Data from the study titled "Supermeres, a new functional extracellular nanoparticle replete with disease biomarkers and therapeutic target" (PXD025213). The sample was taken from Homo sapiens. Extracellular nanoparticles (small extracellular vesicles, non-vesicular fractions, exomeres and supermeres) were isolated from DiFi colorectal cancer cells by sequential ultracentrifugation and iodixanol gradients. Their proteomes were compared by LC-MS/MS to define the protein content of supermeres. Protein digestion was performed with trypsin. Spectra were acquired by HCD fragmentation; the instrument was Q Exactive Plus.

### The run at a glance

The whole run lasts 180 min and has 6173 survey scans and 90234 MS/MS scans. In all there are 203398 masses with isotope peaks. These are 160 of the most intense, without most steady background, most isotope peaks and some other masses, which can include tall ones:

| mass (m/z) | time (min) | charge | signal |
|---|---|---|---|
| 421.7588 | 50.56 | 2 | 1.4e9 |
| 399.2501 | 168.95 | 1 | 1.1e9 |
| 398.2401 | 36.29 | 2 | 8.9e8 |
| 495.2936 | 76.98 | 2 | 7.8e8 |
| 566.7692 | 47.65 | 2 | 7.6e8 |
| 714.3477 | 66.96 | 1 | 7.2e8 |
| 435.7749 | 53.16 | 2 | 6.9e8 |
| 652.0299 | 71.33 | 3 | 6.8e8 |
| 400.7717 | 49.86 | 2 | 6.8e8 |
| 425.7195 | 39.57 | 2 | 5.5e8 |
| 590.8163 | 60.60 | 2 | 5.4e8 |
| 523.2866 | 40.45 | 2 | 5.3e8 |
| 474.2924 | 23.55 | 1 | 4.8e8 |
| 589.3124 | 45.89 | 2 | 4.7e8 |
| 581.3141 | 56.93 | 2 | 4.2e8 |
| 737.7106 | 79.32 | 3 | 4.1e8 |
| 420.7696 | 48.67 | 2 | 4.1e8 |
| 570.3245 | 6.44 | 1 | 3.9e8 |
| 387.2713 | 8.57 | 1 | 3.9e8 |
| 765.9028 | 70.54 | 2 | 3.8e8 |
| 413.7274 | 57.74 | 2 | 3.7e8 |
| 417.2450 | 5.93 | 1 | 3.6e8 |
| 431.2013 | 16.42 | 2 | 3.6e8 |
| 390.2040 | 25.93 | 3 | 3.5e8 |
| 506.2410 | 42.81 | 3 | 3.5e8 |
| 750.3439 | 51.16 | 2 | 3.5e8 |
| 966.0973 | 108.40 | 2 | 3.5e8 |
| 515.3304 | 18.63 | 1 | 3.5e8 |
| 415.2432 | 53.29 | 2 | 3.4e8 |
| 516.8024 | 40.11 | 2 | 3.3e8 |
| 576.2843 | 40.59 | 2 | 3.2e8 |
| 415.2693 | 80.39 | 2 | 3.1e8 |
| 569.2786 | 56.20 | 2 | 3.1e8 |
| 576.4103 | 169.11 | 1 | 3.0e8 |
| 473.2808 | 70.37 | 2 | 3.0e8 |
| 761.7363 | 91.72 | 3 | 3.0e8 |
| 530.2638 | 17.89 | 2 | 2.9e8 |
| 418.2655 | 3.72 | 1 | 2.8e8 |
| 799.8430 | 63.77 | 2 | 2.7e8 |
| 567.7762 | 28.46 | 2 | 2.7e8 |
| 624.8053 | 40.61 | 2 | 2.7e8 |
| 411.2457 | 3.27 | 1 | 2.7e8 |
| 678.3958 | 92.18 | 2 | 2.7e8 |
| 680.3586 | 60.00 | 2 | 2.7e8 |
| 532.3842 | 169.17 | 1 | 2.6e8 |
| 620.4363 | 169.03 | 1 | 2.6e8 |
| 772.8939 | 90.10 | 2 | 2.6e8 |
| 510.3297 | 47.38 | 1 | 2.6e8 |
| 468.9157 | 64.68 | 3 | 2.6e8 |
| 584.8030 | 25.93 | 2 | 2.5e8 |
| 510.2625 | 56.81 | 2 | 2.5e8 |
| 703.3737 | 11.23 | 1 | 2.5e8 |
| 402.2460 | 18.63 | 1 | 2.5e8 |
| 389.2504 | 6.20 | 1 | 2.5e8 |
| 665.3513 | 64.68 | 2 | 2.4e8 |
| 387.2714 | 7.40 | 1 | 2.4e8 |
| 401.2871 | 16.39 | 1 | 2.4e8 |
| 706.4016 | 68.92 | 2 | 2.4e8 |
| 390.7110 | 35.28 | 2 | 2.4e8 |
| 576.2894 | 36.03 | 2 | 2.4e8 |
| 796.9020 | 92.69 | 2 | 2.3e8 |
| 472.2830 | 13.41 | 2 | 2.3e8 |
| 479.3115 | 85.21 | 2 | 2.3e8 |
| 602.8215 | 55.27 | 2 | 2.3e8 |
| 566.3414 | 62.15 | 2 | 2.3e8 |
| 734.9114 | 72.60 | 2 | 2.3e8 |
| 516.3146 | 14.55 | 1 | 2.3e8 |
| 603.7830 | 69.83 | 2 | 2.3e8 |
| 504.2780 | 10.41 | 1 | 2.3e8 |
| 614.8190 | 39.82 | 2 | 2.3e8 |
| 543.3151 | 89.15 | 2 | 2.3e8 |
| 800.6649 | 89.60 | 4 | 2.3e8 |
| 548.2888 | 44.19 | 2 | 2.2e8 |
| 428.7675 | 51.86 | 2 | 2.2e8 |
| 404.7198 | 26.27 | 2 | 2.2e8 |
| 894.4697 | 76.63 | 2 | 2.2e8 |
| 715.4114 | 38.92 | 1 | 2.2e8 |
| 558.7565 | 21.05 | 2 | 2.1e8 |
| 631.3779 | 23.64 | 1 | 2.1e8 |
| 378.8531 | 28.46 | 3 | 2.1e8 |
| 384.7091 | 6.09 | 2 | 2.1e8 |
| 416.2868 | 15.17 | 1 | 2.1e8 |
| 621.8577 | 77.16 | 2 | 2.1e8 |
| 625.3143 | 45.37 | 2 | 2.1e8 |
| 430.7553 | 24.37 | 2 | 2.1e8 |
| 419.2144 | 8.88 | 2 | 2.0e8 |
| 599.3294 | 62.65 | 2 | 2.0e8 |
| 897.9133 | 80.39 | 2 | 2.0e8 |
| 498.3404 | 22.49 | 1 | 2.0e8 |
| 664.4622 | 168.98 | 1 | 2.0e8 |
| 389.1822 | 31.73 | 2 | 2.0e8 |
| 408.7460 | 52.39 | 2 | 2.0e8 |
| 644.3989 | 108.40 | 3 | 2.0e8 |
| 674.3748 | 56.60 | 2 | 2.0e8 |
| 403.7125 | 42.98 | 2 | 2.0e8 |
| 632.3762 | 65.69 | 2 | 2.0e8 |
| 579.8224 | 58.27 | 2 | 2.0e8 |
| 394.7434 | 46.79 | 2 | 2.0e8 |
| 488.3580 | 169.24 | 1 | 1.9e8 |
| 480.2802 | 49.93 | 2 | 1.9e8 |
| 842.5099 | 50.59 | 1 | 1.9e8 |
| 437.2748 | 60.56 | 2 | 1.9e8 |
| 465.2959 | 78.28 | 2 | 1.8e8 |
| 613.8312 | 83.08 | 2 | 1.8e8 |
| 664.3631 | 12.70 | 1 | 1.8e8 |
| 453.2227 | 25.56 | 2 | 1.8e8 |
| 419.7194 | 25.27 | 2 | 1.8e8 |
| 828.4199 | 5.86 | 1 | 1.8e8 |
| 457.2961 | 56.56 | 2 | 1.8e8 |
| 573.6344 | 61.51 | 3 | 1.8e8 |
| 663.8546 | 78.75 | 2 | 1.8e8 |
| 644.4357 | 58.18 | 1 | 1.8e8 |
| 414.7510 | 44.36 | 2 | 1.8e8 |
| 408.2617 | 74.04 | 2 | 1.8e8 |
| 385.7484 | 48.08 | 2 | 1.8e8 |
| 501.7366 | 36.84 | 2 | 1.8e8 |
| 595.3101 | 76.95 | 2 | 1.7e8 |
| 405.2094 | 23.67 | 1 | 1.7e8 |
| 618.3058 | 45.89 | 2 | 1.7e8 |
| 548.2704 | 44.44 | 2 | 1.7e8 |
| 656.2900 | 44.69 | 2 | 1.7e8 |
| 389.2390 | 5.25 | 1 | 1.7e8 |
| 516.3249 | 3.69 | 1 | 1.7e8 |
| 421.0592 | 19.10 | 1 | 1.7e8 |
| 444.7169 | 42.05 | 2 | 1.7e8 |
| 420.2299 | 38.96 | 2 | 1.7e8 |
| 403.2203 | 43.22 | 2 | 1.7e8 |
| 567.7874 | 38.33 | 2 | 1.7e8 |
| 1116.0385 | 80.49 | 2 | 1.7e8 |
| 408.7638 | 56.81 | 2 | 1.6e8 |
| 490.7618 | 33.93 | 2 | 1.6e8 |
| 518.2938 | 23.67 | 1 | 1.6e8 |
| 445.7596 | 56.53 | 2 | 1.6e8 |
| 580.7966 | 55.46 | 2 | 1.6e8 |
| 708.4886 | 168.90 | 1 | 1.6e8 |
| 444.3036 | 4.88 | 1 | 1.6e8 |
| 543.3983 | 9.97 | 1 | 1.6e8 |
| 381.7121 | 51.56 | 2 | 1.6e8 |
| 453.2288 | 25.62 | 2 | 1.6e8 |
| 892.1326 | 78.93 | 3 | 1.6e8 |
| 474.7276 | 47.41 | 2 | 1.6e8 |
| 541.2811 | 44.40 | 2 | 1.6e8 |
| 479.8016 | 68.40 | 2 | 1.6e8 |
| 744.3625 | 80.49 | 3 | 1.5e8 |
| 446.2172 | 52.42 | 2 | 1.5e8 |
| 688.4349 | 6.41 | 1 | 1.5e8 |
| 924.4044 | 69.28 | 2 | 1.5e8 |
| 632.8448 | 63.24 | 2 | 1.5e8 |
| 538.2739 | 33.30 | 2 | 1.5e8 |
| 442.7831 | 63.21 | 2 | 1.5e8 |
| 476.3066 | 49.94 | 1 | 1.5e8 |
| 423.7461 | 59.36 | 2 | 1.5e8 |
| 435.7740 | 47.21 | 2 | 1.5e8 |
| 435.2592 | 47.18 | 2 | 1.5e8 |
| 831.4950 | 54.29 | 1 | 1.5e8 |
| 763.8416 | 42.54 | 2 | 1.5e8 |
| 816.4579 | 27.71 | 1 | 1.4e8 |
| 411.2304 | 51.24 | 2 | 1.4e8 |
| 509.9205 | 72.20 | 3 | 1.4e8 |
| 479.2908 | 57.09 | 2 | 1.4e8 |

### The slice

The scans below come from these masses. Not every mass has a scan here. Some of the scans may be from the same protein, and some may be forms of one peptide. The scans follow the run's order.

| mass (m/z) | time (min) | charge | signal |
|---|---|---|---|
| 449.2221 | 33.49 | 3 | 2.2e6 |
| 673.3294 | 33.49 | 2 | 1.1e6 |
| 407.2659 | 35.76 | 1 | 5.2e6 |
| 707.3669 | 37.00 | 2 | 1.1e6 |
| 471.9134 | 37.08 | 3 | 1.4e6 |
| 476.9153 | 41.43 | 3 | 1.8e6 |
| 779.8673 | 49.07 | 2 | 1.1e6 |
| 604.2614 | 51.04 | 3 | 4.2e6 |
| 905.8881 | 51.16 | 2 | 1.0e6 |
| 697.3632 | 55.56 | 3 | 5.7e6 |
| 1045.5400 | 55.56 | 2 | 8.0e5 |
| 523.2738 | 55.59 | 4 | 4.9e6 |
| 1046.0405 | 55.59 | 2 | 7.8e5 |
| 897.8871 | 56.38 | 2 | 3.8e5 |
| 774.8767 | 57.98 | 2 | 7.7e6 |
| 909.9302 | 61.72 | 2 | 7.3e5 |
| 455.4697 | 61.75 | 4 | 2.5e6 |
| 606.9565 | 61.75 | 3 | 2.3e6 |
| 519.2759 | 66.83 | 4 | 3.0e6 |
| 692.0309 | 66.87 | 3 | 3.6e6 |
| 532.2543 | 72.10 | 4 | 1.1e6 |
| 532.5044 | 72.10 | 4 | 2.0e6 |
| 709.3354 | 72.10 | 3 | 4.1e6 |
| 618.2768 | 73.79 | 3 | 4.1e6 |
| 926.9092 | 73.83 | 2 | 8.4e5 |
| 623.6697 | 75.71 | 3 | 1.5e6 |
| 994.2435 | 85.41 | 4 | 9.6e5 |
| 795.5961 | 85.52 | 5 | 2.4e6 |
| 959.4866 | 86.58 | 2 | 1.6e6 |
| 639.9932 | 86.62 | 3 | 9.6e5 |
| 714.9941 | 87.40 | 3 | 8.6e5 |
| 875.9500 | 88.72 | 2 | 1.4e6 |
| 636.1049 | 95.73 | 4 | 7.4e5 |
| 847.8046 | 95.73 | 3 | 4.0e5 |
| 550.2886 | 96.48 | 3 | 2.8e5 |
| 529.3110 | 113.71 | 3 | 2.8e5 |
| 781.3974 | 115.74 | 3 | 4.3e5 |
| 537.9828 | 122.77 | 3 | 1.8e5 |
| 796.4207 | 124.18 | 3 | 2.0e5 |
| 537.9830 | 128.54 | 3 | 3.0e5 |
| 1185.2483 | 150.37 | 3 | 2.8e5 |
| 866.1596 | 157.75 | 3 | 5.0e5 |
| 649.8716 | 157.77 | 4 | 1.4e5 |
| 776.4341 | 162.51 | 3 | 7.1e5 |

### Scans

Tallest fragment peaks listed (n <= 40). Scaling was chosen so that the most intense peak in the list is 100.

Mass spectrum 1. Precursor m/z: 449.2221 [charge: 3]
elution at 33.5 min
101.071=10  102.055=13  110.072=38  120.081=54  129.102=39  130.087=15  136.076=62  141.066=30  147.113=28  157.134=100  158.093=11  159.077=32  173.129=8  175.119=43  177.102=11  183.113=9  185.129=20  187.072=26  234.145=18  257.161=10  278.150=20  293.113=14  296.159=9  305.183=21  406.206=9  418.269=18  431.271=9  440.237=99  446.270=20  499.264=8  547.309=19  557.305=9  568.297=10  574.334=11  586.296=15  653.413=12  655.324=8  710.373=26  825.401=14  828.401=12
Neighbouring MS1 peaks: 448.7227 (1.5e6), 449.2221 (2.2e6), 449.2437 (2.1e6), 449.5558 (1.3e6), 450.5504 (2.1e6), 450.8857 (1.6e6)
Matched peaks:
y1 +K: 147.113
y4 +SHQ: 499.264
y5 +S: 586.296
y7 +NQ: 828.401
b2 +AI: 185.129
y1-H2O: 129.102
y1-NH3: 130.087
y2-H2O: 257.161
b3-H2O: 296.159
a2: 157.134
imm Q: 101.071
imm E: 102.055
imm H: 110.072
imm F: 120.081
Top candidate: AIEGFNQSSHQK
Confidence: 90%
From: UDP-N-acetylhexosamine pyrophosphorylase (UAP1, Q16222)

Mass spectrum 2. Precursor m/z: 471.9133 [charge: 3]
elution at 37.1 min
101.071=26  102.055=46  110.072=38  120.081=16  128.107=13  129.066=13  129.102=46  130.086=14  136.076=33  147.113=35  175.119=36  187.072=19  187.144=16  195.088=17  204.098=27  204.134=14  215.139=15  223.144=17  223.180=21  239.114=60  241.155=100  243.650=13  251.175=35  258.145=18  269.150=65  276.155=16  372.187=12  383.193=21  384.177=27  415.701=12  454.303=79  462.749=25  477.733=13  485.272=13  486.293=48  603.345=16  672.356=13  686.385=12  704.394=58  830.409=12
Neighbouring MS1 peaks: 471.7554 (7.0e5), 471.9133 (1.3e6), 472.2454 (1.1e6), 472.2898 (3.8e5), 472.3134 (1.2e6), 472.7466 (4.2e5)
Matched peaks:
y1 +K: 147.113
y2 +E: 276.155
y4 +PL: 486.293
y4++: 243.650
y6 +GE: 672.356
b3 +NKE: 372.187
b4 +L: 485.272
y1-H2O: 129.102
y1-NH3: 130.086
y2-H2O: 258.145
imm Q: 101.071
imm E: 102.055
Top candidate: NKELEQGEPLEK
Confidence: 99%
From: Fermitin family homolog 1 (FERMT1, Q9BQL6)

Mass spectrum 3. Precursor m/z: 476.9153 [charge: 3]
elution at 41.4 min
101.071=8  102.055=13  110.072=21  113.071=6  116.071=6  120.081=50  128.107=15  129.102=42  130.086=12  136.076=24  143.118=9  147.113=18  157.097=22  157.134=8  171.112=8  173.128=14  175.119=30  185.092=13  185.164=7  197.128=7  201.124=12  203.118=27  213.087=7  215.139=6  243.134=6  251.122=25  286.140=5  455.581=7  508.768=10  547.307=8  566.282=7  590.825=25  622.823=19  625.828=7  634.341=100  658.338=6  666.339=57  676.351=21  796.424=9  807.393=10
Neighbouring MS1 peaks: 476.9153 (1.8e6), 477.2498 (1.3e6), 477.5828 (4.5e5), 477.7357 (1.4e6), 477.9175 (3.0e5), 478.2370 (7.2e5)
Matched peaks:
y1 +R: 175.119
y8++: 508.768
y9++ +D: 566.282
y10++ +L: 622.823
y11++ +S: 666.339
b2 +PS: 185.092
y10-CH4SO++: 590.825
y11-CH4SO++: 634.341
a2: 157.097
p-CH4SO+++: 455.581
imm Q: 101.071
imm E: 102.055
Top candidate: PSLDRPIQAM(ox)ER
Confidence: 85%
Other candidates: other (prob. 15%)
From: Beta-1,3-N-acetylglucosaminyltransferase lunatic fringe (LFNG, Q8NES3)

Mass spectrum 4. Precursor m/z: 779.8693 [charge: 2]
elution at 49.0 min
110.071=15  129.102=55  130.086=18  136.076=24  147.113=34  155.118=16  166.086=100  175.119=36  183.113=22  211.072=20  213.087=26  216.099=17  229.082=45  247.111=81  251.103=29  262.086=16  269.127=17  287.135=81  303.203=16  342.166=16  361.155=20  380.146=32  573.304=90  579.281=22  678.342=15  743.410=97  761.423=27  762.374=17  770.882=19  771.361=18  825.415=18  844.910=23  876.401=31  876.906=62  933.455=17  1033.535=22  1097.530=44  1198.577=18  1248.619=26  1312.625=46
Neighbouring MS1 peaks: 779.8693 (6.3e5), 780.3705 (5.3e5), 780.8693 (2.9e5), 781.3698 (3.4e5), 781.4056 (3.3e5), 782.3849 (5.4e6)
Matched peaks:
y1 +K: 147.113
y3 +GV: 303.203
y5 +M(ox)E: 579.281
y6 +V: 678.342
y7 +F: 825.415
y10 +GSQ: 1097.530
y11 +T: 1198.577
y12 +N: 1312.625
b2 +VM(ox): 247.111
b3 +N: 361.155
y1-H2O: 129.102
y1-NH3: 130.086
y7-CH4SO: 761.423
y10-CH4SO: 1033.535
y12-CH4SO: 1248.619
b2-CH4SO: 183.113
Top candidate: VM(ox)NTGSQFVM(ox)EGVK
Confidence: 99%
From: Sec1 family domain-containing protein 1 (SCFD1, Q8WVM8)

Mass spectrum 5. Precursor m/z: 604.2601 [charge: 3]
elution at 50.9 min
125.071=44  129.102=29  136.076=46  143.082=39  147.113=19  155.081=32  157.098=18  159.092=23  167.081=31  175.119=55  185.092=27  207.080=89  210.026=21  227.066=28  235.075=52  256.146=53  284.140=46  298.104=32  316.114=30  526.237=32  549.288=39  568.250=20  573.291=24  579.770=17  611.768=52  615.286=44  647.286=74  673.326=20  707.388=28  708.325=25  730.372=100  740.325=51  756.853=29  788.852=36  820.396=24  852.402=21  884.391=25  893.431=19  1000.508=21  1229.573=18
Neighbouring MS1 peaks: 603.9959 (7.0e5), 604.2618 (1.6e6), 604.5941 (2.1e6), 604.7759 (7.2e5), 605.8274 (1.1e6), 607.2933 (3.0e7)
Matched peaks:
y1 +R: 175.119
y7: 884.391
y10++ +GGH: 568.250
y11++ +S: 611.768
y12++ +A: 647.286
y13++ +W: 740.325
y14++ +P: 788.852
y14+++: 526.237
b2 +M(ox)S: 235.075
y6-CH4SO: 673.326
y7-CH4SO: 820.396
y11-CH4SO++: 579.770
y12-CH4SO: 1229.573
y12-CH4SO++: 615.286
y13-CH4SO++: 708.325
y14-CH4SO++: 756.853
a2: 207.080
imm W: 159.092
Top candidate: M(ox)SPWASGGHFM(ox)NTAER
Confidence: 90%
From: Beta-1,3-N-acetylglucosaminyltransferase lunatic fringe (LFNG, Q8NES3)

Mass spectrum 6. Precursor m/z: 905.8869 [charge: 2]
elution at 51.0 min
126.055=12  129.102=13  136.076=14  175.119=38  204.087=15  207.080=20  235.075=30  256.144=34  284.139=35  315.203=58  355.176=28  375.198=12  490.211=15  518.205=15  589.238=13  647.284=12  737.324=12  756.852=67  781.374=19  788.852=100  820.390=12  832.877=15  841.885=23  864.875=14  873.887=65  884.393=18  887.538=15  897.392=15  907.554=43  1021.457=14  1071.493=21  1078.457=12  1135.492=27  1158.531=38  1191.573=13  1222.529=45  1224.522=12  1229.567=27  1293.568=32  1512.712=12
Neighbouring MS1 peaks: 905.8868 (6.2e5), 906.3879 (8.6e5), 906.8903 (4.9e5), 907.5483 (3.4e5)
The same neutral mass as scan 5, in a different charge state and at about the same time. Shared peaks include scan 5's b2, y1, y7, y12++ and y14++.
Matched peaks:
y1 +R: 175.119
y3 +AE: 375.198
y6 +M(ox)NT: 737.324
y7 +F: 884.393
y8 +H: 1021.457
y10 +GG: 1135.492
y11 +S: 1222.529
y12 +A: 1293.568
y12++: 647.284
y14++ +PW: 788.852
b2 +M(ox)S: 235.075
b4 +PW: 518.205
b5 +A: 589.238
y7-CH4SO: 820.390
y10-CH4SO: 1071.493
y11-CH4SO: 1158.531
y12-CH4SO: 1229.567
y14-CH4SO++: 756.852
a2: 207.080
a4: 490.211
p-CH4SO++: 873.887
int. PWA: 355.176
Top candidate: M(ox)SPWASGGHFM(ox)NTAER
Confidence: 99%
From: Beta-1,3-N-acetylglucosaminyltransferase lunatic fringe (LFNG, Q8NES3)

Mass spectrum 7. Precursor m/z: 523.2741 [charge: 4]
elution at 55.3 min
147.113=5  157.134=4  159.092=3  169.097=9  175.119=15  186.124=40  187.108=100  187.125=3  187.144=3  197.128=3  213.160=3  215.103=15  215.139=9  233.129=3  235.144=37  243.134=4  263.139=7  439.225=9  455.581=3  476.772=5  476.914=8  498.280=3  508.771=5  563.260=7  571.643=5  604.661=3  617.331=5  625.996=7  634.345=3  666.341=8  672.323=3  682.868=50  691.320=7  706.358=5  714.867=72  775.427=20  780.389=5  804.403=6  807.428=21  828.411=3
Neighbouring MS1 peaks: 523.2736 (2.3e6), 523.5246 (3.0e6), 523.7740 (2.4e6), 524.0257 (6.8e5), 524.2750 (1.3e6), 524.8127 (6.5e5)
Compared with scan 3, the neutral mass is about 661.34 Da heavier. The peaks in common include that scan's y1, y8++ and y11++.
Matched peaks:
y1 +R: 175.119
y8++: 508.771
y11++ +SLD: 666.341
y12++ +P: 714.867
y12+++: 476.914
y14++ +GK: 807.428
y15+++ +V: 571.643
y16+++ +Y: 625.996
b2 +DV: 215.103
y8-CH4SO++: 476.772
y11-CH4SO++: 634.345
y12-CH4SO++: 682.868
y12-NH3++: 706.358
y14-CH4SO++: 775.427
a2: 187.108
int. GK: 186.124
int. VY-CO: 235.144
int. VY: 263.139
int. GK M+1: 187.125
Top candidate: DVYVGKPSLDRPIQAM(ox)ER
Confidence: 90%
From: Beta-1,3-N-acetylglucosaminyltransferase lunatic fringe (LFNG, Q8NES3)

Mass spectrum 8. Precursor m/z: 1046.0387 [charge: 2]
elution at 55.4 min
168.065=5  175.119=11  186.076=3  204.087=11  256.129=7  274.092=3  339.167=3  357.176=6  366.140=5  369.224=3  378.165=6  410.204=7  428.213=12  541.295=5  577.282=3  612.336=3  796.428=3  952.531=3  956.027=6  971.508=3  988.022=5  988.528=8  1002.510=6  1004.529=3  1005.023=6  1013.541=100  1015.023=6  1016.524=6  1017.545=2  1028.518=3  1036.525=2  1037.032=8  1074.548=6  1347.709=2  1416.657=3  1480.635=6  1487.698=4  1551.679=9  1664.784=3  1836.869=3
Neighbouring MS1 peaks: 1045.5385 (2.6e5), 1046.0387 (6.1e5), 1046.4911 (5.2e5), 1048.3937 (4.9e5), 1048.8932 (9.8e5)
Matched peaks:
y1 +R: 175.119
y8: 1016.524
y17++: 988.022
b3 +DVY: 378.165
b10: 1074.548
y7-CH4SO: 796.428
y8-CH4SO: 952.531
y17-CH4SO++: 956.027
p-CH4SO++: 1013.541
p-H2O++: 1036.525
p-NH3++: 1037.032
y17++ M+1: 988.528
Top candidate: DVYVGKPSLDRPIQAM(ox)ER picked at isotope +1
Confidence: 60%
Other candidates: other (prob. 40%)
From: Beta-1,3-N-acetylglucosaminyltransferase lunatic fringe (LFNG, Q8NES3), if the peptide is right

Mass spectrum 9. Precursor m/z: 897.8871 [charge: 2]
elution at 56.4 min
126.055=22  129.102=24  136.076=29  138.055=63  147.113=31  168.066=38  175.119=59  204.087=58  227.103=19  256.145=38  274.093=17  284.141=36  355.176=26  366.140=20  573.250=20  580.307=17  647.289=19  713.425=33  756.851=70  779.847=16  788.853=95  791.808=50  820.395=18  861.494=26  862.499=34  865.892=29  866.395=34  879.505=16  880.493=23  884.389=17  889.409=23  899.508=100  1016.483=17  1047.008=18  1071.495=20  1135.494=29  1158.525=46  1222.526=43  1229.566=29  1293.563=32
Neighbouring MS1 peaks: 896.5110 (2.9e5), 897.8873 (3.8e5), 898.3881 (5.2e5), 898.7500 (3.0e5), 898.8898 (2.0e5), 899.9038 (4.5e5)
Compared with scan 5, this peptide measures about 16.00 Da lighter. The peaks in common include that scan's y1, y7, y12++ and y14++.
Matched peaks:
y1 +R: 175.119
y7: 884.389
y10 +GGH: 1135.494
y11 +S: 1222.526
y12 +A: 1293.563
y12++: 647.289
y14++ +PW: 788.853
b5: 573.250
y7-CH4SO: 820.395
y10-CH4SO: 1071.495
y11-CH4SO: 1158.525
y12-CH4SO: 1229.566
y14-CH4SO++: 756.851
y14-H2O++: 779.847
p-CH4SO++: 865.892
int. PWA: 355.176
p-CH4SO++ M+1: 866.395
Top candidate: MSPWASGGHFM(ox)NTAER
Confidence: 90%
From: Beta-1,3-N-acetylglucosaminyltransferase lunatic fringe (LFNG, Q8NES3)

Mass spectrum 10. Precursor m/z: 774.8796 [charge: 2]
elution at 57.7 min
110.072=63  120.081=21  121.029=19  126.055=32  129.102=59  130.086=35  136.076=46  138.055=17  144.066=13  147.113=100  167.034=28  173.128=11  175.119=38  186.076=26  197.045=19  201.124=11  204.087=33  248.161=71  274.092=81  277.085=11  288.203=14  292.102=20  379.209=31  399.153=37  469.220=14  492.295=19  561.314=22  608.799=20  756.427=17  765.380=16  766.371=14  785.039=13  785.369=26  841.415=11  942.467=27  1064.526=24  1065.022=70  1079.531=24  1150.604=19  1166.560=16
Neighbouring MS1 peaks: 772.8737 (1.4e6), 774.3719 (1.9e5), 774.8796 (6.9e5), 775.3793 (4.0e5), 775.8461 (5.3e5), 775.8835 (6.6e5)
Matched peaks:
y1 +K: 147.113
y2 +T: 248.161
y3 +C(triox): 399.153
b3 +IQH: 379.209
b4 +I: 492.295
b10: 1150.604
y1-H2O: 129.102
y1-NH3: 130.086
p-NH3++: 766.371
imm H: 110.072
Top candidate: IQHILC(cam)TGNLC(triox)TK
Confidence: 40%
Other candidates: other (prob. 60%)
From: Vacuolar protein sorting-associated protein 29 (VPS29, Q9UBQ0), if the peptide is right

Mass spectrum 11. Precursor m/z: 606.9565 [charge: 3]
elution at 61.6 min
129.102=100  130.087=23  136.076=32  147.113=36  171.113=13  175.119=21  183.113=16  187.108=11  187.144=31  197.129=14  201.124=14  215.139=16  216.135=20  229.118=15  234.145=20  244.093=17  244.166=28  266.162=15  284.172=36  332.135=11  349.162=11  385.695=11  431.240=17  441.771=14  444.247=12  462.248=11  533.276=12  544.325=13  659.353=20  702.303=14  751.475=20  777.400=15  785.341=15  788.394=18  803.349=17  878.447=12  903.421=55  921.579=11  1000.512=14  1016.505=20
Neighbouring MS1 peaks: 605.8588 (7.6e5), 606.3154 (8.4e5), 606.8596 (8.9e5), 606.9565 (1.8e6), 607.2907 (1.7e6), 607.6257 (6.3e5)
Matched peaks:
y1 +K: 147.113
y2 +H: 284.172
y3 +F: 431.240
y4 +L: 544.325
y5 +D: 659.353
y6 +E: 788.394
y7 +D: 903.421
y8 +L: 1016.505
b2 +SK: 216.135
b6: 702.303
b7 +T: 803.349
y1-H2O: 129.102
y1-NH3: 130.087
y2-H2O: 266.162
y6-H2O++: 385.695
b7-H2O: 785.341
Top candidate: SKDQNETLDEDLFHK
Confidence: 99%
From: Fermitin family homolog 1 (FERMT1, Q9BQL6)

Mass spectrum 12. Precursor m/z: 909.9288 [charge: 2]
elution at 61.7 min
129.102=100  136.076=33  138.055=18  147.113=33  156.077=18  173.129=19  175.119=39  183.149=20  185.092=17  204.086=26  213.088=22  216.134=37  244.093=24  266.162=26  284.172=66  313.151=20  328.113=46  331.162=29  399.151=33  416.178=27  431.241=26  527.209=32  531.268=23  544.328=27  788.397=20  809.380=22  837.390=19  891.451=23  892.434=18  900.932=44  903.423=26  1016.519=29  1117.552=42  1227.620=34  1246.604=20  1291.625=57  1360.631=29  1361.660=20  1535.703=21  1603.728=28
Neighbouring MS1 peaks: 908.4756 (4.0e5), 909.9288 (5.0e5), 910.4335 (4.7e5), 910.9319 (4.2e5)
Same neutral mass as scan 11, in a different charge state and at about the same time. Recurring here: that scan's b2, y1, y2, y3, y4, y6, y7 and y8.
Matched peaks:
y1 +K: 147.113
y2 +H: 284.172
y3 +F: 431.241
y4 +L: 544.328
y6 +ED: 788.397
y7 +D: 903.423
y8 +L: 1016.519
y9 +T: 1117.552
y10 +E: 1246.604
y11 +N: 1360.631
y13 +DQ: 1603.728
b2 +SK: 216.134
b3 +D: 331.162
b13: 1535.703
y1-H2O: 129.102
y2-H2O: 266.162
b3-H2O: 313.151
p-H2O++: 900.932
int. DQ: 244.093
Top candidate: SKDQNETLDEDLFHK
Confidence: 99%
From: Fermitin family homolog 1 (FERMT1, Q9BQL6)

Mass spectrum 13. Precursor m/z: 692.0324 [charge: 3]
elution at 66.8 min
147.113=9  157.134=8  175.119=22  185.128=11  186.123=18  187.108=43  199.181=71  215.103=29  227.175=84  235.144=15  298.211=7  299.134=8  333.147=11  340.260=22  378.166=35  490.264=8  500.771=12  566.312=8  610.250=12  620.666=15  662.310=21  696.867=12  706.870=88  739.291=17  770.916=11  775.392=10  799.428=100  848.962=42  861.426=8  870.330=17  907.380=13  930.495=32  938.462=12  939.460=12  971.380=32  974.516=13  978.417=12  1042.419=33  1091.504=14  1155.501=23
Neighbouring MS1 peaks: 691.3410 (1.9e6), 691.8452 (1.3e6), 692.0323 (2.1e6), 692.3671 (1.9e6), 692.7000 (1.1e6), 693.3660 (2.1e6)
Against scan 7, the neutral mass is about 15.99 Da lighter. Shared peaks include scan 7's b2 and y1. Moved by the same mass, divided by the ion's charge: scan 7's y8++ to 500.771, y12++ to 706.870, y14++ to 799.428, y15+++ to 566.312, y16+++ to 620.666.
Matched peaks:
y1 +R: 175.119
y8++: 500.771
y12++: 706.870
y13++ +K: 770.916
y14++ +G: 799.428
y15++ +V: 848.962
y15+++: 566.312
y16++ +Y: 930.495
y16+++: 620.666
b2 +DV: 215.103
b3 +Y: 378.166
a2: 187.108
int. GK: 186.123
Top candidate: DVYVGKPSLDRPIQAMER
Confidence: 90%
From: Beta-1,3-N-acetylglucosaminyltransferase lunatic fringe (LFNG, Q8NES3)

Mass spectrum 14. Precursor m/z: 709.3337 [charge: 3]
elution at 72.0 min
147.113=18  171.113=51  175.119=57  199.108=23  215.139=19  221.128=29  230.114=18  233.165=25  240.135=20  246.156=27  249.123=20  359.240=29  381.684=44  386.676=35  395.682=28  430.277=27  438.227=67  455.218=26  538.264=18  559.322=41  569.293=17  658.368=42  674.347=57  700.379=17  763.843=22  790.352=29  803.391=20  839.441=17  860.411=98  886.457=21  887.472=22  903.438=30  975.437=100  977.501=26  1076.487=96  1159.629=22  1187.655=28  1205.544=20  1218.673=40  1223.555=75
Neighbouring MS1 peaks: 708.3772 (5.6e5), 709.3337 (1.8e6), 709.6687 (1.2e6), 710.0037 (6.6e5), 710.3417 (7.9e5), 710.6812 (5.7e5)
Matched peaks:
y1 +R: 175.119
y2 +A: 246.156
y3 +L: 359.240
y4 +A: 430.277
y5 +E: 559.322
y6 +D: 674.347
y7 +E: 803.391
y8 +G: 860.411
y9 +D: 975.437
y10 +T: 1076.487
y11 +F: 1223.555
b6: 790.352
b6++: 395.682
b7 +I: 903.438
y11-H2O: 1205.544
b6-H2O++: 386.676
b7-CH4SO: 839.441
int. TF-CO: 221.128
int. TF: 249.123
Top candidate: HKEM(ox)TFIFTDGEDEALAR
Confidence: 99%
From: Beta-1,3-N-acetylglucosaminyltransferase lunatic fringe (LFNG, Q8NES3)

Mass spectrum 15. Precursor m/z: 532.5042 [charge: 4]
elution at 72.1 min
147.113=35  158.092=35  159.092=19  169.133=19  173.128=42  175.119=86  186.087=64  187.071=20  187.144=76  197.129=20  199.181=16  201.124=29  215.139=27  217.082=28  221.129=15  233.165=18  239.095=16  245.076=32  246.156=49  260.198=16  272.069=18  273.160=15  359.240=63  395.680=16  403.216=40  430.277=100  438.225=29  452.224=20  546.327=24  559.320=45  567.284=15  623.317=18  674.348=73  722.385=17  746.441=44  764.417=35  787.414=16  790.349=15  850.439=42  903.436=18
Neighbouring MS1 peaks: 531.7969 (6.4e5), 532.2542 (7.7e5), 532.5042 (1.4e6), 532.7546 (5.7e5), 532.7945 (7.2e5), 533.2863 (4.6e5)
Matched peaks:
y1 +R: 175.119
y2 +A: 246.156
y3 +L: 359.240
y4 +A: 430.277
y5 +E: 559.320
y6 +D: 674.348
b6: 790.349
b6++: 395.680
b7 +I: 903.436
b7++: 452.224
y1-NH3: 158.092
int. GE: 187.071
int. TD: 217.082
int. ED: 245.076
Top candidate: HKEM(ox)TFIFTDGEDEALAR picked at isotope +1
Confidence: 90%
From: Beta-1,3-N-acetylglucosaminyltransferase lunatic fringe (LFNG, Q8NES3)

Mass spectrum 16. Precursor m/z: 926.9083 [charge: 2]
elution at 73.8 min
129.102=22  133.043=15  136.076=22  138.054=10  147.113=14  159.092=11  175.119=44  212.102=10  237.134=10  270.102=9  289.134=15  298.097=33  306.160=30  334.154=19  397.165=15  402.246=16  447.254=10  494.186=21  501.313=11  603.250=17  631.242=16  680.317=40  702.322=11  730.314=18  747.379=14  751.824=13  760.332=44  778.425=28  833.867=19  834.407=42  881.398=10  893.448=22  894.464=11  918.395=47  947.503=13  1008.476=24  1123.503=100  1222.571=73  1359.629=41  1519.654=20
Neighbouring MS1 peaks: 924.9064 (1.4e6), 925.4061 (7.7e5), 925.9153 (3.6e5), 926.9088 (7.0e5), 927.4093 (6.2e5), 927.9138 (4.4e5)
Matched peaks:
y1 +R: 175.119
y3 +NL: 402.246
y4 +V: 501.313
y6 +NY: 778.425
y7 +D: 893.448
y8 +D: 1008.476
y9 +D: 1123.503
y10 +V: 1222.571
y11 +H: 1359.629
y11++: 680.317
y12 +C(cam): 1519.654
y12++: 760.332
y13++ +F: 833.867
b2 +WF: 334.154
b3 +C(cam): 494.186
b4 +H: 631.242
b5 +V: 730.314
y12-NH3++: 751.824
a2: 306.160
a4: 603.250
a5: 702.322
p-NH3++: 918.395
int. HV: 237.134
int. C(cam)H-CO: 270.102
int. C(cam)H: 298.097
int. C(cam)HV: 397.165
imm C(cam): 133.043
imm Y: 136.076
imm W: 159.092
Top candidate: WFC(cam)HVDDDNYVNLR
Confidence: 99%
From: Beta-1,3-N-acetylglucosaminyltransferase lunatic fringe (LFNG, Q8NES3)

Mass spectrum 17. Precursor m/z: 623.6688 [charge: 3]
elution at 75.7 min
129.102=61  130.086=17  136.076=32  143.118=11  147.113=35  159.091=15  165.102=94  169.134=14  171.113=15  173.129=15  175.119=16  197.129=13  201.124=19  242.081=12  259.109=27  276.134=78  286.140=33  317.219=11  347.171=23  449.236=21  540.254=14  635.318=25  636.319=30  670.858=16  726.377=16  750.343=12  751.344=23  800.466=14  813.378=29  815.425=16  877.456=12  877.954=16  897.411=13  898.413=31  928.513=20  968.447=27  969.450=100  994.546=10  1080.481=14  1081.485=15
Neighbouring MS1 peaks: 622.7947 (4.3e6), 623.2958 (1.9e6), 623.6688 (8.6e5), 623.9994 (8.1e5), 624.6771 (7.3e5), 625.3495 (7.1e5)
Matched peaks:
y1 +K: 147.113
y7: 813.378
b7: 815.425
b8 +L: 928.513
y1-H2O: 129.102
y1-NH3: 130.086
imm Y: 136.076
Top candidate: RSEELSLLKPSGDYFK
Confidence: 90%
From: Fermitin family homolog 1 (FERMT1, Q9BQL6)
Probable second peptide in the scan: FQAFDWGSSAK [z=2] - b2 276.134, b3 347.171, y5 449.236, y6 635.318, y7 750.343, y8 897.411, y9 968.447

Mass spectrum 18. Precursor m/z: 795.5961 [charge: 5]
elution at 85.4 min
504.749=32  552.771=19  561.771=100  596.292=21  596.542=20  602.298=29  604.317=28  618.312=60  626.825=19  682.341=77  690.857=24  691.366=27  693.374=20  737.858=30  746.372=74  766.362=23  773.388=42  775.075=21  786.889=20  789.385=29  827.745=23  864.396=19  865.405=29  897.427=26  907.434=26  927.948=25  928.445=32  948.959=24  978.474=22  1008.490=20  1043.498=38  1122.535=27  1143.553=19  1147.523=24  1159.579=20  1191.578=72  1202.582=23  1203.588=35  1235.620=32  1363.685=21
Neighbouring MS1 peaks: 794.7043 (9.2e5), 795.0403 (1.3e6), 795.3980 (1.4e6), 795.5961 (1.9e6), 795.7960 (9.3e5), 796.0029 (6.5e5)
Matched peaks:
y5: 693.374
y7 +GM(ox): 897.427
y9 +SY: 1147.523
y15++: 927.948
y20++: 1191.578
y21+++ +V: 827.745
b7: 766.362
b9 +LE: 1008.490
b9++: 504.749
b10 +N: 1122.535
b10++: 561.771
b11 +L: 1235.620
b11++: 618.312
b12 +Q: 1363.685
b12++: 682.341
b13++ +Q: 746.372
y20-CH4SO++: 1159.579
b10-H2O++: 552.771
b13-NH3++: 737.858
y15++ M+1: 928.445
Top candidate: SGLFHSHLENLQQVPTSELHEQVTLSYGM(ox)FENKR picked at isotope +2
Confidence: 90%
From: Beta-1,3-N-acetylglucosaminyltransferase lunatic fringe (LFNG, Q8NES3)

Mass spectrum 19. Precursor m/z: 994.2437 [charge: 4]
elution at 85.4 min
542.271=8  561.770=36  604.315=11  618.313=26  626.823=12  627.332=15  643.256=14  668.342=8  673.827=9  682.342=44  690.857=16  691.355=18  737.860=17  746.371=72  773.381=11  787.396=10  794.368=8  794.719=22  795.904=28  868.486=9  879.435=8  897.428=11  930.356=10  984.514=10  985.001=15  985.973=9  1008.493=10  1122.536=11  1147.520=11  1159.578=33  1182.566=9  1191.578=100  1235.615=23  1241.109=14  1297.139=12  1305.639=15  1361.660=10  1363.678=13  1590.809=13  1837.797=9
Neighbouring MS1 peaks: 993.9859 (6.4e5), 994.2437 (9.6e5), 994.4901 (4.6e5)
Matched peaks:
y7: 897.428
y9 +SY: 1147.520
y11 +TL: 1361.660
y20++: 1191.578
y20+++: 794.719
y21++ +V: 1241.109
b5: 542.271
b9: 1008.493
b10 +N: 1122.536
b10++: 561.770
b11 +L: 1235.615
b11++: 618.313
b12 +Q: 1363.678
b12++: 682.342
b13++ +Q: 746.371
b14 +V: 1590.809
b14++: 795.904
y20-CH4SO++: 1159.578
y20-H2O++: 1182.566
b12-NH3++: 673.827
b13-NH3++: 737.860
b14-NH3++: 787.396
b23-H2O++: 1297.139
Top candidate: SGLFHSHLENLQQVPTSELHEQVTLSYGM(ox)FENKR picked at isotope +2
Confidence: 90%
From: Beta-1,3-N-acetylglucosaminyltransferase lunatic fringe (LFNG, Q8NES3)

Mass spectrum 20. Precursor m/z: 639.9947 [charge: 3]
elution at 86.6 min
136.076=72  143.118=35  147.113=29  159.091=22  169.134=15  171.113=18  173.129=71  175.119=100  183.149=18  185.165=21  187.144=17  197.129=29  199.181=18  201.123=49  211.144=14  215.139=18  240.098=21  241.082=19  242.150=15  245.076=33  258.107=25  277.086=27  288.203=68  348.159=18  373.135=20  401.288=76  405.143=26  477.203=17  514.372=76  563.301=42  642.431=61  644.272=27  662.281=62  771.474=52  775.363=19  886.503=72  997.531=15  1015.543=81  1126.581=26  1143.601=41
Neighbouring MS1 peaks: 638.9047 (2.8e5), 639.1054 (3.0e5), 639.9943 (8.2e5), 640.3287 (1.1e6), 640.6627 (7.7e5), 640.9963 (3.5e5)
Matched peaks:
y1 +R: 175.119
y2 +L: 288.203
y3 +L: 401.288
y4 +L: 514.372
y5 +Q: 642.431
y6 +E: 771.474
y7 +D: 886.503
y8 +E: 1015.543
y9 +Q: 1143.601
b2 +SL: 201.123
b3 +M(ox): 348.159
b4 +E: 477.203
b6 +QG: 662.281
b7 +I: 775.363
y8-H2O: 997.531
y9-NH3: 1126.581
y9-H2O++: 563.301
b6-H2O: 644.272
a2: 173.129
int. GI-CO: 143.118
int. GI: 171.113
int. EQ-H2O: 240.098
int. IQ: 242.150
int. ED: 245.076
int. EQ: 258.107
int. M(ox)E: 277.086
int. QED: 373.135
int. M(ox)EQ: 405.143
Top candidate: SLM(ox)EQGIQEDEQLLLR
Confidence: 99%
From: Fermitin family homolog 1 (FERMT1, Q9BQL6)

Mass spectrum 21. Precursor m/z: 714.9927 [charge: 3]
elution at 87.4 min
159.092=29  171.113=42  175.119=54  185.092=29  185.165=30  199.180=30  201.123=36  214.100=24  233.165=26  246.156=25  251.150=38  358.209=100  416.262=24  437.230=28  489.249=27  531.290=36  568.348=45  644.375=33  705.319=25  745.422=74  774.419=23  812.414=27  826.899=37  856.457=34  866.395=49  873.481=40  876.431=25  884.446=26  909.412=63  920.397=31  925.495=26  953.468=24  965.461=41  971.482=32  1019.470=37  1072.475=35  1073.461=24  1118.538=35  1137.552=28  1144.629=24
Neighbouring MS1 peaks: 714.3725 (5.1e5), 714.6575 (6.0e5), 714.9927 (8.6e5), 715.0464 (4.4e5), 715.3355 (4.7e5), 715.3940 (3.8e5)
Matched peaks:
y1 +R: 175.119
b2 +IH: 251.150
b3 +W: 437.230
b6 +WEN: 866.395
b7 +V: 965.461
imm W: 159.092
Top candidate: IHWWENVYGFDM(ox)TC(cam)IR
Confidence: 90%
From: Protein arginine N-methyltransferase 8 (PRMT8, Q9NR22)

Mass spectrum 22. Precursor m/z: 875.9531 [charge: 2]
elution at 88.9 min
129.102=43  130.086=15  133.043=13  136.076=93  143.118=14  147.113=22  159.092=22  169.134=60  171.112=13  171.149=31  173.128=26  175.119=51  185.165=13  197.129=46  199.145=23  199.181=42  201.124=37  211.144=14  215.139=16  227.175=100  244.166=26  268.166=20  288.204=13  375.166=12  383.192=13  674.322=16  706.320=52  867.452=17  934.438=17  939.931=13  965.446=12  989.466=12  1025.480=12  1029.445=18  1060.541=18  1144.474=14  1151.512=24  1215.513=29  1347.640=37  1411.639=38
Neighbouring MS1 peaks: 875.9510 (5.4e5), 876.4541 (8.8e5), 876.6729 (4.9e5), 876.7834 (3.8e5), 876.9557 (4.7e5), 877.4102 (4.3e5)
Matched peaks:
y1 +R: 175.119
y2 +L: 288.204
y8: 1029.445
y9 +D: 1144.474
y10 +A: 1215.513
y12 +PV: 1411.639
y12++: 706.320
b2 +LL: 227.175
y8-CH4SO: 965.446
y10-CH4SO: 1151.512
y12-CH4SO: 1347.640
y12-CH4SO++: 674.322
a2: 199.181
int. VA-CO: 143.118
int. PV-CO: 169.134
int. VA: 171.112
int. PV: 197.129
int. IP: 211.144
int. PVA: 268.166
int. PVAD: 383.192
imm Y: 136.076
Top candidate: LLIPVADGM(ox)NEMYLR
Confidence: 65%
Other candidates: LLIPVADGMNEM(ox)YLR (prob. 35%)
From: Fermitin family homolog 1 (FERMT1, Q9BQL6)

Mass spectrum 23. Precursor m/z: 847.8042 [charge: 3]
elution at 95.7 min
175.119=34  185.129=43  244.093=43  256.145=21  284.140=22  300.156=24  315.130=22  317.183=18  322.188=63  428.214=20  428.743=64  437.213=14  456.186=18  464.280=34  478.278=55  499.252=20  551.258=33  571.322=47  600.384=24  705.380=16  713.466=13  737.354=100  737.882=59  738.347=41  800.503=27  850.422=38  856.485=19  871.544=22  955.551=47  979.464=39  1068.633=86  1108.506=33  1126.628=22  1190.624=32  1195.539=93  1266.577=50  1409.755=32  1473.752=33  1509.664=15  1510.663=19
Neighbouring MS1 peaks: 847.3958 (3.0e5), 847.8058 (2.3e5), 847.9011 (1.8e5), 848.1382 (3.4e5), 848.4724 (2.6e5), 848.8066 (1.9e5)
Matched peaks:
y1 +R: 175.119
y5: 600.384
y6 +L: 713.466
y7 +S: 800.503
y8 +A: 871.544
y11 +GDM(ox): 1190.624
y13 +PW: 1473.752
b8: 856.485
b8++: 428.743
b9 +V: 955.551
b9++: 478.278
b10 +I: 1068.633
y11-CH4SO: 1126.628
y13-CH4SO: 1409.755
int. PWGD: 456.186
Top candidate: IGLIHGHQVIPWGDM(ox)ASLALLQR
Confidence: 90%
From: Vacuolar protein sorting-associated protein 29 (VPS29, Q9UBQ0)
Probable second peptide in the scan: ALDQASEEIWNDFR [z=2] - b2 185.129, b3 300.156, y2 322.188, b4 428.214, y3 437.213, b5 499.252, y4 551.258, y6 850.422, y7 979.464, y8 1108.506, y9 1195.539, y10 1266.577, y12 1509.664

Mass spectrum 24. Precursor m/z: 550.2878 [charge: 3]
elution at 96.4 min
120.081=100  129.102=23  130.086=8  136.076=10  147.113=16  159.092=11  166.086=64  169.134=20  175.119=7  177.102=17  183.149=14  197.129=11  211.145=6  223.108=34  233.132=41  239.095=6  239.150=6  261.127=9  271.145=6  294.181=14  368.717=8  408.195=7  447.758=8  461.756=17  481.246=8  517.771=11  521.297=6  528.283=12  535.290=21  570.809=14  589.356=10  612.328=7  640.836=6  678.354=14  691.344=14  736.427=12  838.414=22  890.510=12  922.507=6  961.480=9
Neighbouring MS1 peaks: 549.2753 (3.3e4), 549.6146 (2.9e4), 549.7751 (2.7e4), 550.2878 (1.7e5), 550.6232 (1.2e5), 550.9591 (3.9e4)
Matched peaks:
y1 +F: 166.086
y2 +G: 223.108
b5: 589.356
b6 +F: 736.427
b6++: 368.717
b7 +W: 922.507
b7++: 461.756
b8++ +F: 535.290
b9++ +A: 570.809
b12++ +TGG: 678.354
b2-NH3: 239.150
b2-NH3++: 120.081
b10-H2O++: 612.328
b11-H2O++: 640.836
int. PV-CO: 169.134
int. PV: 197.129
imm W: 159.092
Top candidate: VRPVHFWFATGGAGF
Confidence: 99%
From: Beta-1,3-N-acetylglucosaminyltransferase lunatic fringe (LFNG, Q8NES3)

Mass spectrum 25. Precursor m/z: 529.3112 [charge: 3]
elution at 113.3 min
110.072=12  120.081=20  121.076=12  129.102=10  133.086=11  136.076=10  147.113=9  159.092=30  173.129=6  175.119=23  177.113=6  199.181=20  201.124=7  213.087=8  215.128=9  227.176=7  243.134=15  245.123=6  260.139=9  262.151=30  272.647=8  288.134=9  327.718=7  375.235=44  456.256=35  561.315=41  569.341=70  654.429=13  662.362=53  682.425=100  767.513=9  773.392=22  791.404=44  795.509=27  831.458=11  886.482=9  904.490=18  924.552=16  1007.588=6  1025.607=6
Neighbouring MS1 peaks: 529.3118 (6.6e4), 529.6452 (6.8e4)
Matched peaks:
y1 +R: 175.119
y2 +S: 262.151
y3 +I: 375.235
y4 +W: 561.315
y5 +T: 662.362
y6 +E: 791.404
y7 +L: 904.490
b4: 456.256
b5 +L: 569.341
b6 +L: 682.425
b7 +L: 795.509
b8 +E: 924.552
b9 +T: 1025.607
y2-NH3: 245.123
y4-NH3++: 272.647
y6-H2O: 773.392
y7-H2O: 886.482
b9-H2O: 1007.588
a6: 654.429
a7: 767.513
int. IS-CO: 173.129
int. LL-CO: 199.181
int. IS: 201.124
int. LL: 227.176
int. LE: 243.134
int. TW-CO: 260.139
int. TW: 288.134
imm W: 159.092
Top candidate: ARLDLLLETWISR
Confidence: 99%
From: Beta-1,3-N-acetylglucosaminyltransferase lunatic fringe (LFNG, Q8NES3)

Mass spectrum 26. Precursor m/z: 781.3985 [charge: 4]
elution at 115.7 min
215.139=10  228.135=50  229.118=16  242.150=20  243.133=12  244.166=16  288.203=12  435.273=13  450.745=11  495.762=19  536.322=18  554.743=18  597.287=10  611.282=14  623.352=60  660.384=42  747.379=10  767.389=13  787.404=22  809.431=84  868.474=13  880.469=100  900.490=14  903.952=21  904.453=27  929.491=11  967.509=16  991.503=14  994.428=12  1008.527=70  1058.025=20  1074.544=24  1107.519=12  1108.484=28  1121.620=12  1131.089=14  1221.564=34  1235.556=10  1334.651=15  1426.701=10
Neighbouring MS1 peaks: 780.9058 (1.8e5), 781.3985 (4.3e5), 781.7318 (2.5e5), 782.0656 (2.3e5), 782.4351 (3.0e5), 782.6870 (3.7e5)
Matched peaks:
y7: 767.389
y8 +L: 880.469
y9 +S: 967.509
y14++: 747.379
y17++ +PDT: 903.952
b8: 787.404
b9 +L: 900.490
y17++ M+1: 904.453
Top candidate: M(ox)GVEAVIALLEATPDTPAC(cam)VVSLNGNHAVR picked at isotope +2
Confidence: 60%
Other candidates: other (prob. 40%)
From: ATP-dependent 6-phosphofructokinase, platelet type (PFKP, Q01813), if the peptide is right

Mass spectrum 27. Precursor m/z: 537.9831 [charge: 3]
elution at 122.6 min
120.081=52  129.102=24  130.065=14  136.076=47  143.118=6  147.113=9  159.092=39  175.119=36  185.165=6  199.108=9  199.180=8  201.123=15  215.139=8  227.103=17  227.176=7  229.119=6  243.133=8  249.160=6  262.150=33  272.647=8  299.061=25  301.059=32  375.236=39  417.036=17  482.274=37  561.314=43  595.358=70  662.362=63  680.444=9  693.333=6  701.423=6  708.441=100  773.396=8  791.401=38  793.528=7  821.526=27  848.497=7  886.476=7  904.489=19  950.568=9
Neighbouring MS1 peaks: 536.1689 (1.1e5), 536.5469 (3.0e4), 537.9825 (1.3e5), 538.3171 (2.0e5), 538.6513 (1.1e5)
Relative to scan 25, the neutral mass is about 26.02 Da heavier. The peaks in common include scan 25's y1, y2, y3, y4, y5, y6 and y7. Shifted by that mass: scan 25's b4 to 482.274, b5 to 595.358, b6 to 708.441, b7 to 821.526, b8 to 950.568.
Matched peaks:
y1 +R: 175.119
y2 +S: 262.150
y3 +I: 375.236
y4 +W: 561.314
y5 +T: 662.362
y6 +E: 791.401
y7 +L: 904.489
b4: 482.274
b5 +L: 595.358
b6 +L: 708.441
b7 +L: 821.526
b8 +E: 950.568
y4-NH3++: 272.647
y6-H2O: 773.396
y7-H2O: 886.476
a6: 680.444
a7: 793.528
int. LL-CO: 199.180
int. IS: 201.123
int. LE-CO: 215.139
int. LL: 227.176
int. LD: 229.119
int. LE: 243.133
imm W: 159.092
Top candidate: (+26)-ARLDLLLETWISR
Confidence: 75%
Other candidates: other (prob. 25%)
From: Beta-1,3-N-acetylglucosaminyltransferase lunatic fringe (LFNG, Q8NES3), if the peptide is right

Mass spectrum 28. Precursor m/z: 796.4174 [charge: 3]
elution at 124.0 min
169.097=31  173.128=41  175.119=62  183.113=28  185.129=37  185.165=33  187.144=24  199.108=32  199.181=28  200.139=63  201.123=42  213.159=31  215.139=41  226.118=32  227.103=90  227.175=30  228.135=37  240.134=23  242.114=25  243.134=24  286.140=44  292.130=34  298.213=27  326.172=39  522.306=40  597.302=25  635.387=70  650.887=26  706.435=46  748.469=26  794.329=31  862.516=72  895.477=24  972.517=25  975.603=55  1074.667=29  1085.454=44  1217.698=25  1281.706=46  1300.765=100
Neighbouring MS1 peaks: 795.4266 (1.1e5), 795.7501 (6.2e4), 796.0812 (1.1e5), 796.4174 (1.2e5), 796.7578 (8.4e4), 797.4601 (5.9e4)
Matched peaks:
y1 +R: 175.119
y4 +SFL: 522.306
y5 +L: 635.387
y6 +I: 748.469
y7 +N: 862.516
y8 +L: 975.603
y9 +V: 1074.667
y11 +PE: 1300.765
y11++: 650.887
b8: 794.329
b10 +YQ: 1085.454
b2-NH3: 169.097
int. PEV: 326.172
Top candidate: GKTM(ox)ADSSYQPEVLNILSFLR picked at isotope +2
Confidence: 90%
From: Fermitin family homolog 1 (FERMT1, Q9BQL6)

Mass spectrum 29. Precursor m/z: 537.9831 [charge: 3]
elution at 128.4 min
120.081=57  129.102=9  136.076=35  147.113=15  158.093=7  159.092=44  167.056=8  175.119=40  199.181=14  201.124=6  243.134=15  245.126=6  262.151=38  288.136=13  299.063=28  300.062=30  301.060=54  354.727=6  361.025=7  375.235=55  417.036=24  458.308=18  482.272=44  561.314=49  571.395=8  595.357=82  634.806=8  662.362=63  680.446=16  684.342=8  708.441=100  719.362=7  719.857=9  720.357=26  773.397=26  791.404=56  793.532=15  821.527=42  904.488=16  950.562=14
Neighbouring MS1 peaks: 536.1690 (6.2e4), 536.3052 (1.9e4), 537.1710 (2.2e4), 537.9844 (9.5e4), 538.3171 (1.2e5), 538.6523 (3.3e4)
Relative to scan 25, this peptide measures about 26.02 Da heavier. Shared peaks include that scan's y1, y2, y3, y4, y5, y6 and y7. Shifted by that mass: that scan's b4 to 482.272, b5 to 595.357, b6 to 708.441, b7 to 821.527, b8 to 950.562.
Matched peaks:
y1 +R: 175.119
y2 +S: 262.151
y3 +I: 375.235
y4 +W: 561.314
y5 +T: 662.362
y6 +E: 791.404
y7 +L: 904.488
b4: 482.272
b5 +L: 595.357
b6 +L: 708.441
b6++: 354.727
b7 +L: 821.527
b8 +E: 950.562
y1-NH3: 158.093
y2-NH3: 245.126
y6-H2O: 773.397
a6: 680.446
a7: 793.532
int. IS: 201.124
int. LE: 243.134
int. TW: 288.136
imm W: 159.092
Top candidate: (+26)-ARLDLLLETWISR
Confidence: 80%
Other candidates: other (prob. 20%)
From: Beta-1,3-N-acetylglucosaminyltransferase lunatic fringe (LFNG, Q8NES3), if the peptide is right

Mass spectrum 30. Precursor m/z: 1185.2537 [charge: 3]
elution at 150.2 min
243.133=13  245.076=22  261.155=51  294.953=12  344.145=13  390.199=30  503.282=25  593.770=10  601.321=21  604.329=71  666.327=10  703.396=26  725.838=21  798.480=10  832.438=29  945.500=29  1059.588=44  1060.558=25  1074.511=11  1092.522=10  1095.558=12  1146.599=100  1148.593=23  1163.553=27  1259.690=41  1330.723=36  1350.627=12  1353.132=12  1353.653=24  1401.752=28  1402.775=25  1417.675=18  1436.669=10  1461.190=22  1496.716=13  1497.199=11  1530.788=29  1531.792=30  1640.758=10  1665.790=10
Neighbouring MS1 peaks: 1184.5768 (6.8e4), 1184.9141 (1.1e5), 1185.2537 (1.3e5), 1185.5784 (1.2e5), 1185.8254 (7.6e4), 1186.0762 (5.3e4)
Matched peaks:
y3 +GGK: 261.155
y4 +E: 390.199
y5 +L: 503.282
y6 +T: 604.329
y7 +V: 703.396
y8 +E: 832.438
y11 +SNL: 1146.599
y12 +L: 1259.690
y13 +A: 1330.723
y14 +A: 1401.752
y15 +E: 1530.788
b6: 601.321
b10: 1092.522
b11 +A: 1163.553
b14 +GES: 1436.669
y26-NH3++: 1353.132
b10-H2O: 1074.511
int. EI: 243.133
int. DE: 245.076
int. EVD: 344.145
y15 M+1: 1531.792
Top candidate: LSLSAETQDFAGESEVDEIEAALSNLEVTLEGGK picked at isotope +2
Confidence: 90%
From: Fermitin family homolog 1 (FERMT1, Q9BQL6)

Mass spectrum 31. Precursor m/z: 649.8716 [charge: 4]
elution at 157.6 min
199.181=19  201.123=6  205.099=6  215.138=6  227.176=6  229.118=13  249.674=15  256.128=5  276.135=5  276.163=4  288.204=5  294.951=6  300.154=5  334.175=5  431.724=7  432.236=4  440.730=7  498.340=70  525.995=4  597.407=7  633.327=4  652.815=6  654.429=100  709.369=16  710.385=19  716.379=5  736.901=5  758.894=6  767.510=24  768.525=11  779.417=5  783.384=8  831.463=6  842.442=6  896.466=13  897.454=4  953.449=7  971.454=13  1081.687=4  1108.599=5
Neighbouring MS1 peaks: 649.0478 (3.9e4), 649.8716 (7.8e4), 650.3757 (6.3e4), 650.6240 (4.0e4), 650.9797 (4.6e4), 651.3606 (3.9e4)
Matched peaks:
y2 +IR: 288.204
y4 +PL: 498.340
y4++: 249.674
y5 +V: 597.407
y6 +G: 654.429
y7 +L: 767.510
b6: 710.385
b8 +C(cam)T: 971.454
b11++ +IGY: 652.815
b12++ +I: 709.369
b13++ +V: 758.894
b8-H2O: 953.449
int. LL-CO: 199.181
int. VE-CO: 201.123
int. TI: 215.138
int. LL: 227.176
int. VE: 229.118
int. VEA: 300.154
int. IGY: 334.175
Top candidate: IRLPDDC(cam)TIGYIVEALLGVPLIR
Confidence: 90%
From: Beta-1,3-N-acetylglucosaminyltransferase lunatic fringe (LFNG, Q8NES3)

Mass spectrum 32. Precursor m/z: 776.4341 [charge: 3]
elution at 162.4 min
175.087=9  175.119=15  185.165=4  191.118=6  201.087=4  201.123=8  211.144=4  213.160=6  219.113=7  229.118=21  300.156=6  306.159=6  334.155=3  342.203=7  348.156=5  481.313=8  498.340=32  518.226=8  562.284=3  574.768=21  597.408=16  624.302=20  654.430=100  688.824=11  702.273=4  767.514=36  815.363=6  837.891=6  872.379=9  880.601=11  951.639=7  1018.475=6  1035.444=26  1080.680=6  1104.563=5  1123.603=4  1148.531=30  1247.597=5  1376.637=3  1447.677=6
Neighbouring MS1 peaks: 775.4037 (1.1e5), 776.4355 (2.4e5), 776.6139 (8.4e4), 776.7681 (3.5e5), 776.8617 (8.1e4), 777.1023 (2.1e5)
Relative to scan 31, this peptide measures about 269.18 Da lighter. The peaks in common include that scan's y4, y5, y6 and y7. Shifted by that mass: that scan's b8 to 702.273 (b6 here).
Matched peaks:
y1 +R: 175.119
y4 +PLI: 498.340
y5 +V: 597.408
y6 +G: 654.430
y7 +L: 767.514
y8 +L: 880.601
y9 +A: 951.639
y10 +E: 1080.680
b2 +LP: 211.144
b6: 702.273
b7 +I: 815.363
b8 +G: 872.379
b9 +Y: 1035.444
b10 +I: 1148.531
b11 +V: 1247.597
b12 +E: 1376.637
b13 +A: 1447.677
y4-NH3: 481.313
int. IV-CO: 185.165
int. EA: 201.087
int. VE-CO: 201.123
int. IV: 213.160
int. VE: 229.118
int. VEA: 300.156
int. IVE: 342.203
Top candidate: LPDDC(cam)TIGYIVEALLGVPLIR
Confidence: 95%
From: Beta-1,3-N-acetylglucosaminyltransferase lunatic fringe (LFNG, Q8NES3)

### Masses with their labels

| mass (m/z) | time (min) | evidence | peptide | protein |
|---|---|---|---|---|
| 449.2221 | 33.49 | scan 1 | AIEGFNQSSHQK | UAP1 |
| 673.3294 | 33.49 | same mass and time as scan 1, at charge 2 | AIEGFNQSSHQK | UAP1 |
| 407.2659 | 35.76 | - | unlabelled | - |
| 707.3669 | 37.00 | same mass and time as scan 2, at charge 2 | NKELEQGEPLEK | FERMT1 |
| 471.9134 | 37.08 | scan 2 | NKELEQGEPLEK | FERMT1 |
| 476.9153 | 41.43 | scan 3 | PSLDRPIQAM(ox)ER | LFNG |
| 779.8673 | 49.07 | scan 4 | VM(ox)NTGSQFVM(ox)EGVK | SCFD1 |
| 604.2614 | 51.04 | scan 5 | M(ox)SPWASGGHFM(ox)NTAER | LFNG |
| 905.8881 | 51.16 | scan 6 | M(ox)SPWASGGHFM(ox)NTAER | LFNG |
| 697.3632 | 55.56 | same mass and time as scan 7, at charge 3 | DVYVGKPSLDRPIQAM(ox)ER | LFNG |
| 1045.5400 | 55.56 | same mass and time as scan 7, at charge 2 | DVYVGKPSLDRPIQAM(ox)ER | LFNG |
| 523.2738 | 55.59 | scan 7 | DVYVGKPSLDRPIQAM(ox)ER | LFNG |
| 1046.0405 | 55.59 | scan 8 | DVYVGKPSLDRPIQAM(ox)ER picked at isotope +1 (uncertain) | LFNG, if the peptide is right |
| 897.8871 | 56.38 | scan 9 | MSPWASGGHFM(ox)NTAER | LFNG |
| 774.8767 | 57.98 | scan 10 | IQHILC(cam)TGNLC(triox)TK (only a guess) | VPS29, if the peptide is right |
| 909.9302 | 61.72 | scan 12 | SKDQNETLDEDLFHK | FERMT1 |
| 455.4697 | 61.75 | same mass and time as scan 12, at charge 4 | SKDQNETLDEDLFHK | FERMT1 |
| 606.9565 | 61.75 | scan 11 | SKDQNETLDEDLFHK | FERMT1 |
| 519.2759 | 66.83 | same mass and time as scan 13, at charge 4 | DVYVGKPSLDRPIQAMER | LFNG |
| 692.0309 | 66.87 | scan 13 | DVYVGKPSLDRPIQAMER | LFNG |
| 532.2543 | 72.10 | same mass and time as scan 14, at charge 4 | HKEM(ox)TFIFTDGEDEALAR | LFNG |
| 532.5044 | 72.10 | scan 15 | HKEM(ox)TFIFTDGEDEALAR picked at isotope +1 | LFNG |
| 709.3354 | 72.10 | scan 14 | HKEM(ox)TFIFTDGEDEALAR | LFNG |
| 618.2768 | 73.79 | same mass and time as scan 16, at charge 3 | WFC(cam)HVDDDNYVNLR | LFNG |
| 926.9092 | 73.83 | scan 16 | WFC(cam)HVDDDNYVNLR | LFNG |
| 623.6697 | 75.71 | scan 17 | RSEELSLLKPSGDYFK | FERMT1 |
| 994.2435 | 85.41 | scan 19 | SGLFHSHLENLQQVPTSELHEQVTLSYGM(ox)FENKR picked at isotope +2 | LFNG |
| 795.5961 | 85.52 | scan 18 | SGLFHSHLENLQQVPTSELHEQVTLSYGM(ox)FENKR picked at isotope +2 | LFNG |
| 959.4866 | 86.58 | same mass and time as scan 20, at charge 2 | SLM(ox)EQGIQEDEQLLLR | FERMT1 |
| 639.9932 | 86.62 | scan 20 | SLM(ox)EQGIQEDEQLLLR | FERMT1 |
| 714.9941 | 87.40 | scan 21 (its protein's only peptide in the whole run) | IHWWENVYGFDM(ox)TC(cam)IR | PRMT8 (rests on one peptide) |
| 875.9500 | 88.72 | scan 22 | LLIPVADGM(ox)NEMYLR (site uncertain) | FERMT1 |
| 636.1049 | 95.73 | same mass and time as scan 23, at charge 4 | IGLIHGHQVIPWGDM(ox)ASLALLQR | VPS29 |
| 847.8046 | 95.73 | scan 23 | IGLIHGHQVIPWGDM(ox)ASLALLQR | VPS29 |
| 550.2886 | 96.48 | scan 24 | VRPVHFWFATGGAGF | LFNG |
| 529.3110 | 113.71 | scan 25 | ARLDLLLETWISR | LFNG |
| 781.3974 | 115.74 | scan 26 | M(ox)GVEAVIALLEATPDTPAC(cam)VVSLNGNHAVR picked at isotope +2 (uncertain) | PFKP, if the peptide is right |
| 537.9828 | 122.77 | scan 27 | (+26)-ARLDLLLETWISR (uncertain) | LFNG, if the peptide is right |
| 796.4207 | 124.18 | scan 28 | GKTM(ox)ADSSYQPEVLNILSFLR picked at isotope +2 | FERMT1 |
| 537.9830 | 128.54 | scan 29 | (+26)-ARLDLLLETWISR (uncertain) | LFNG, if the peptide is right |
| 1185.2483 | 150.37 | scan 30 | LSLSAETQDFAGESEVDEIEAALSNLEVTLEGGK picked at isotope +2 | FERMT1 |
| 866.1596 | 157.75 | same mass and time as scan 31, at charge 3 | IRLPDDC(cam)TIGYIVEALLGVPLIR | LFNG |
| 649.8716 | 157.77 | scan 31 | IRLPDDC(cam)TIGYIVEALLGVPLIR | LFNG |
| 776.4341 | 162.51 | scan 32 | LPDDC(cam)TIGYIVEALLGVPLIR | LFNG |

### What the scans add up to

- Scans 2, 11, 12, 17, 20, 22, 28 and 30: 7 peptides of Fermitin family homolog 1 (FERMT1, Q9BQL6). These scans cover residues 132-147, 256-271, 325-358, 406-417, 440-454, 474-494 and 657-671 of its 677 residues.
- Scans 3, 5, 6, 7, 9, 13, 14, 15, 16, 18, 19, 24, 25, 31 and 32: 10 peptides of Beta-1,3-N-acetylglucosaminyltransferase lunatic fringe (LFNG, Q8NES3). These scans cover residues 128-158, 195-208, 222-239, 245-259 and 269-341 of its 379 residues. Scans 8, 27 and 29 may belong here too.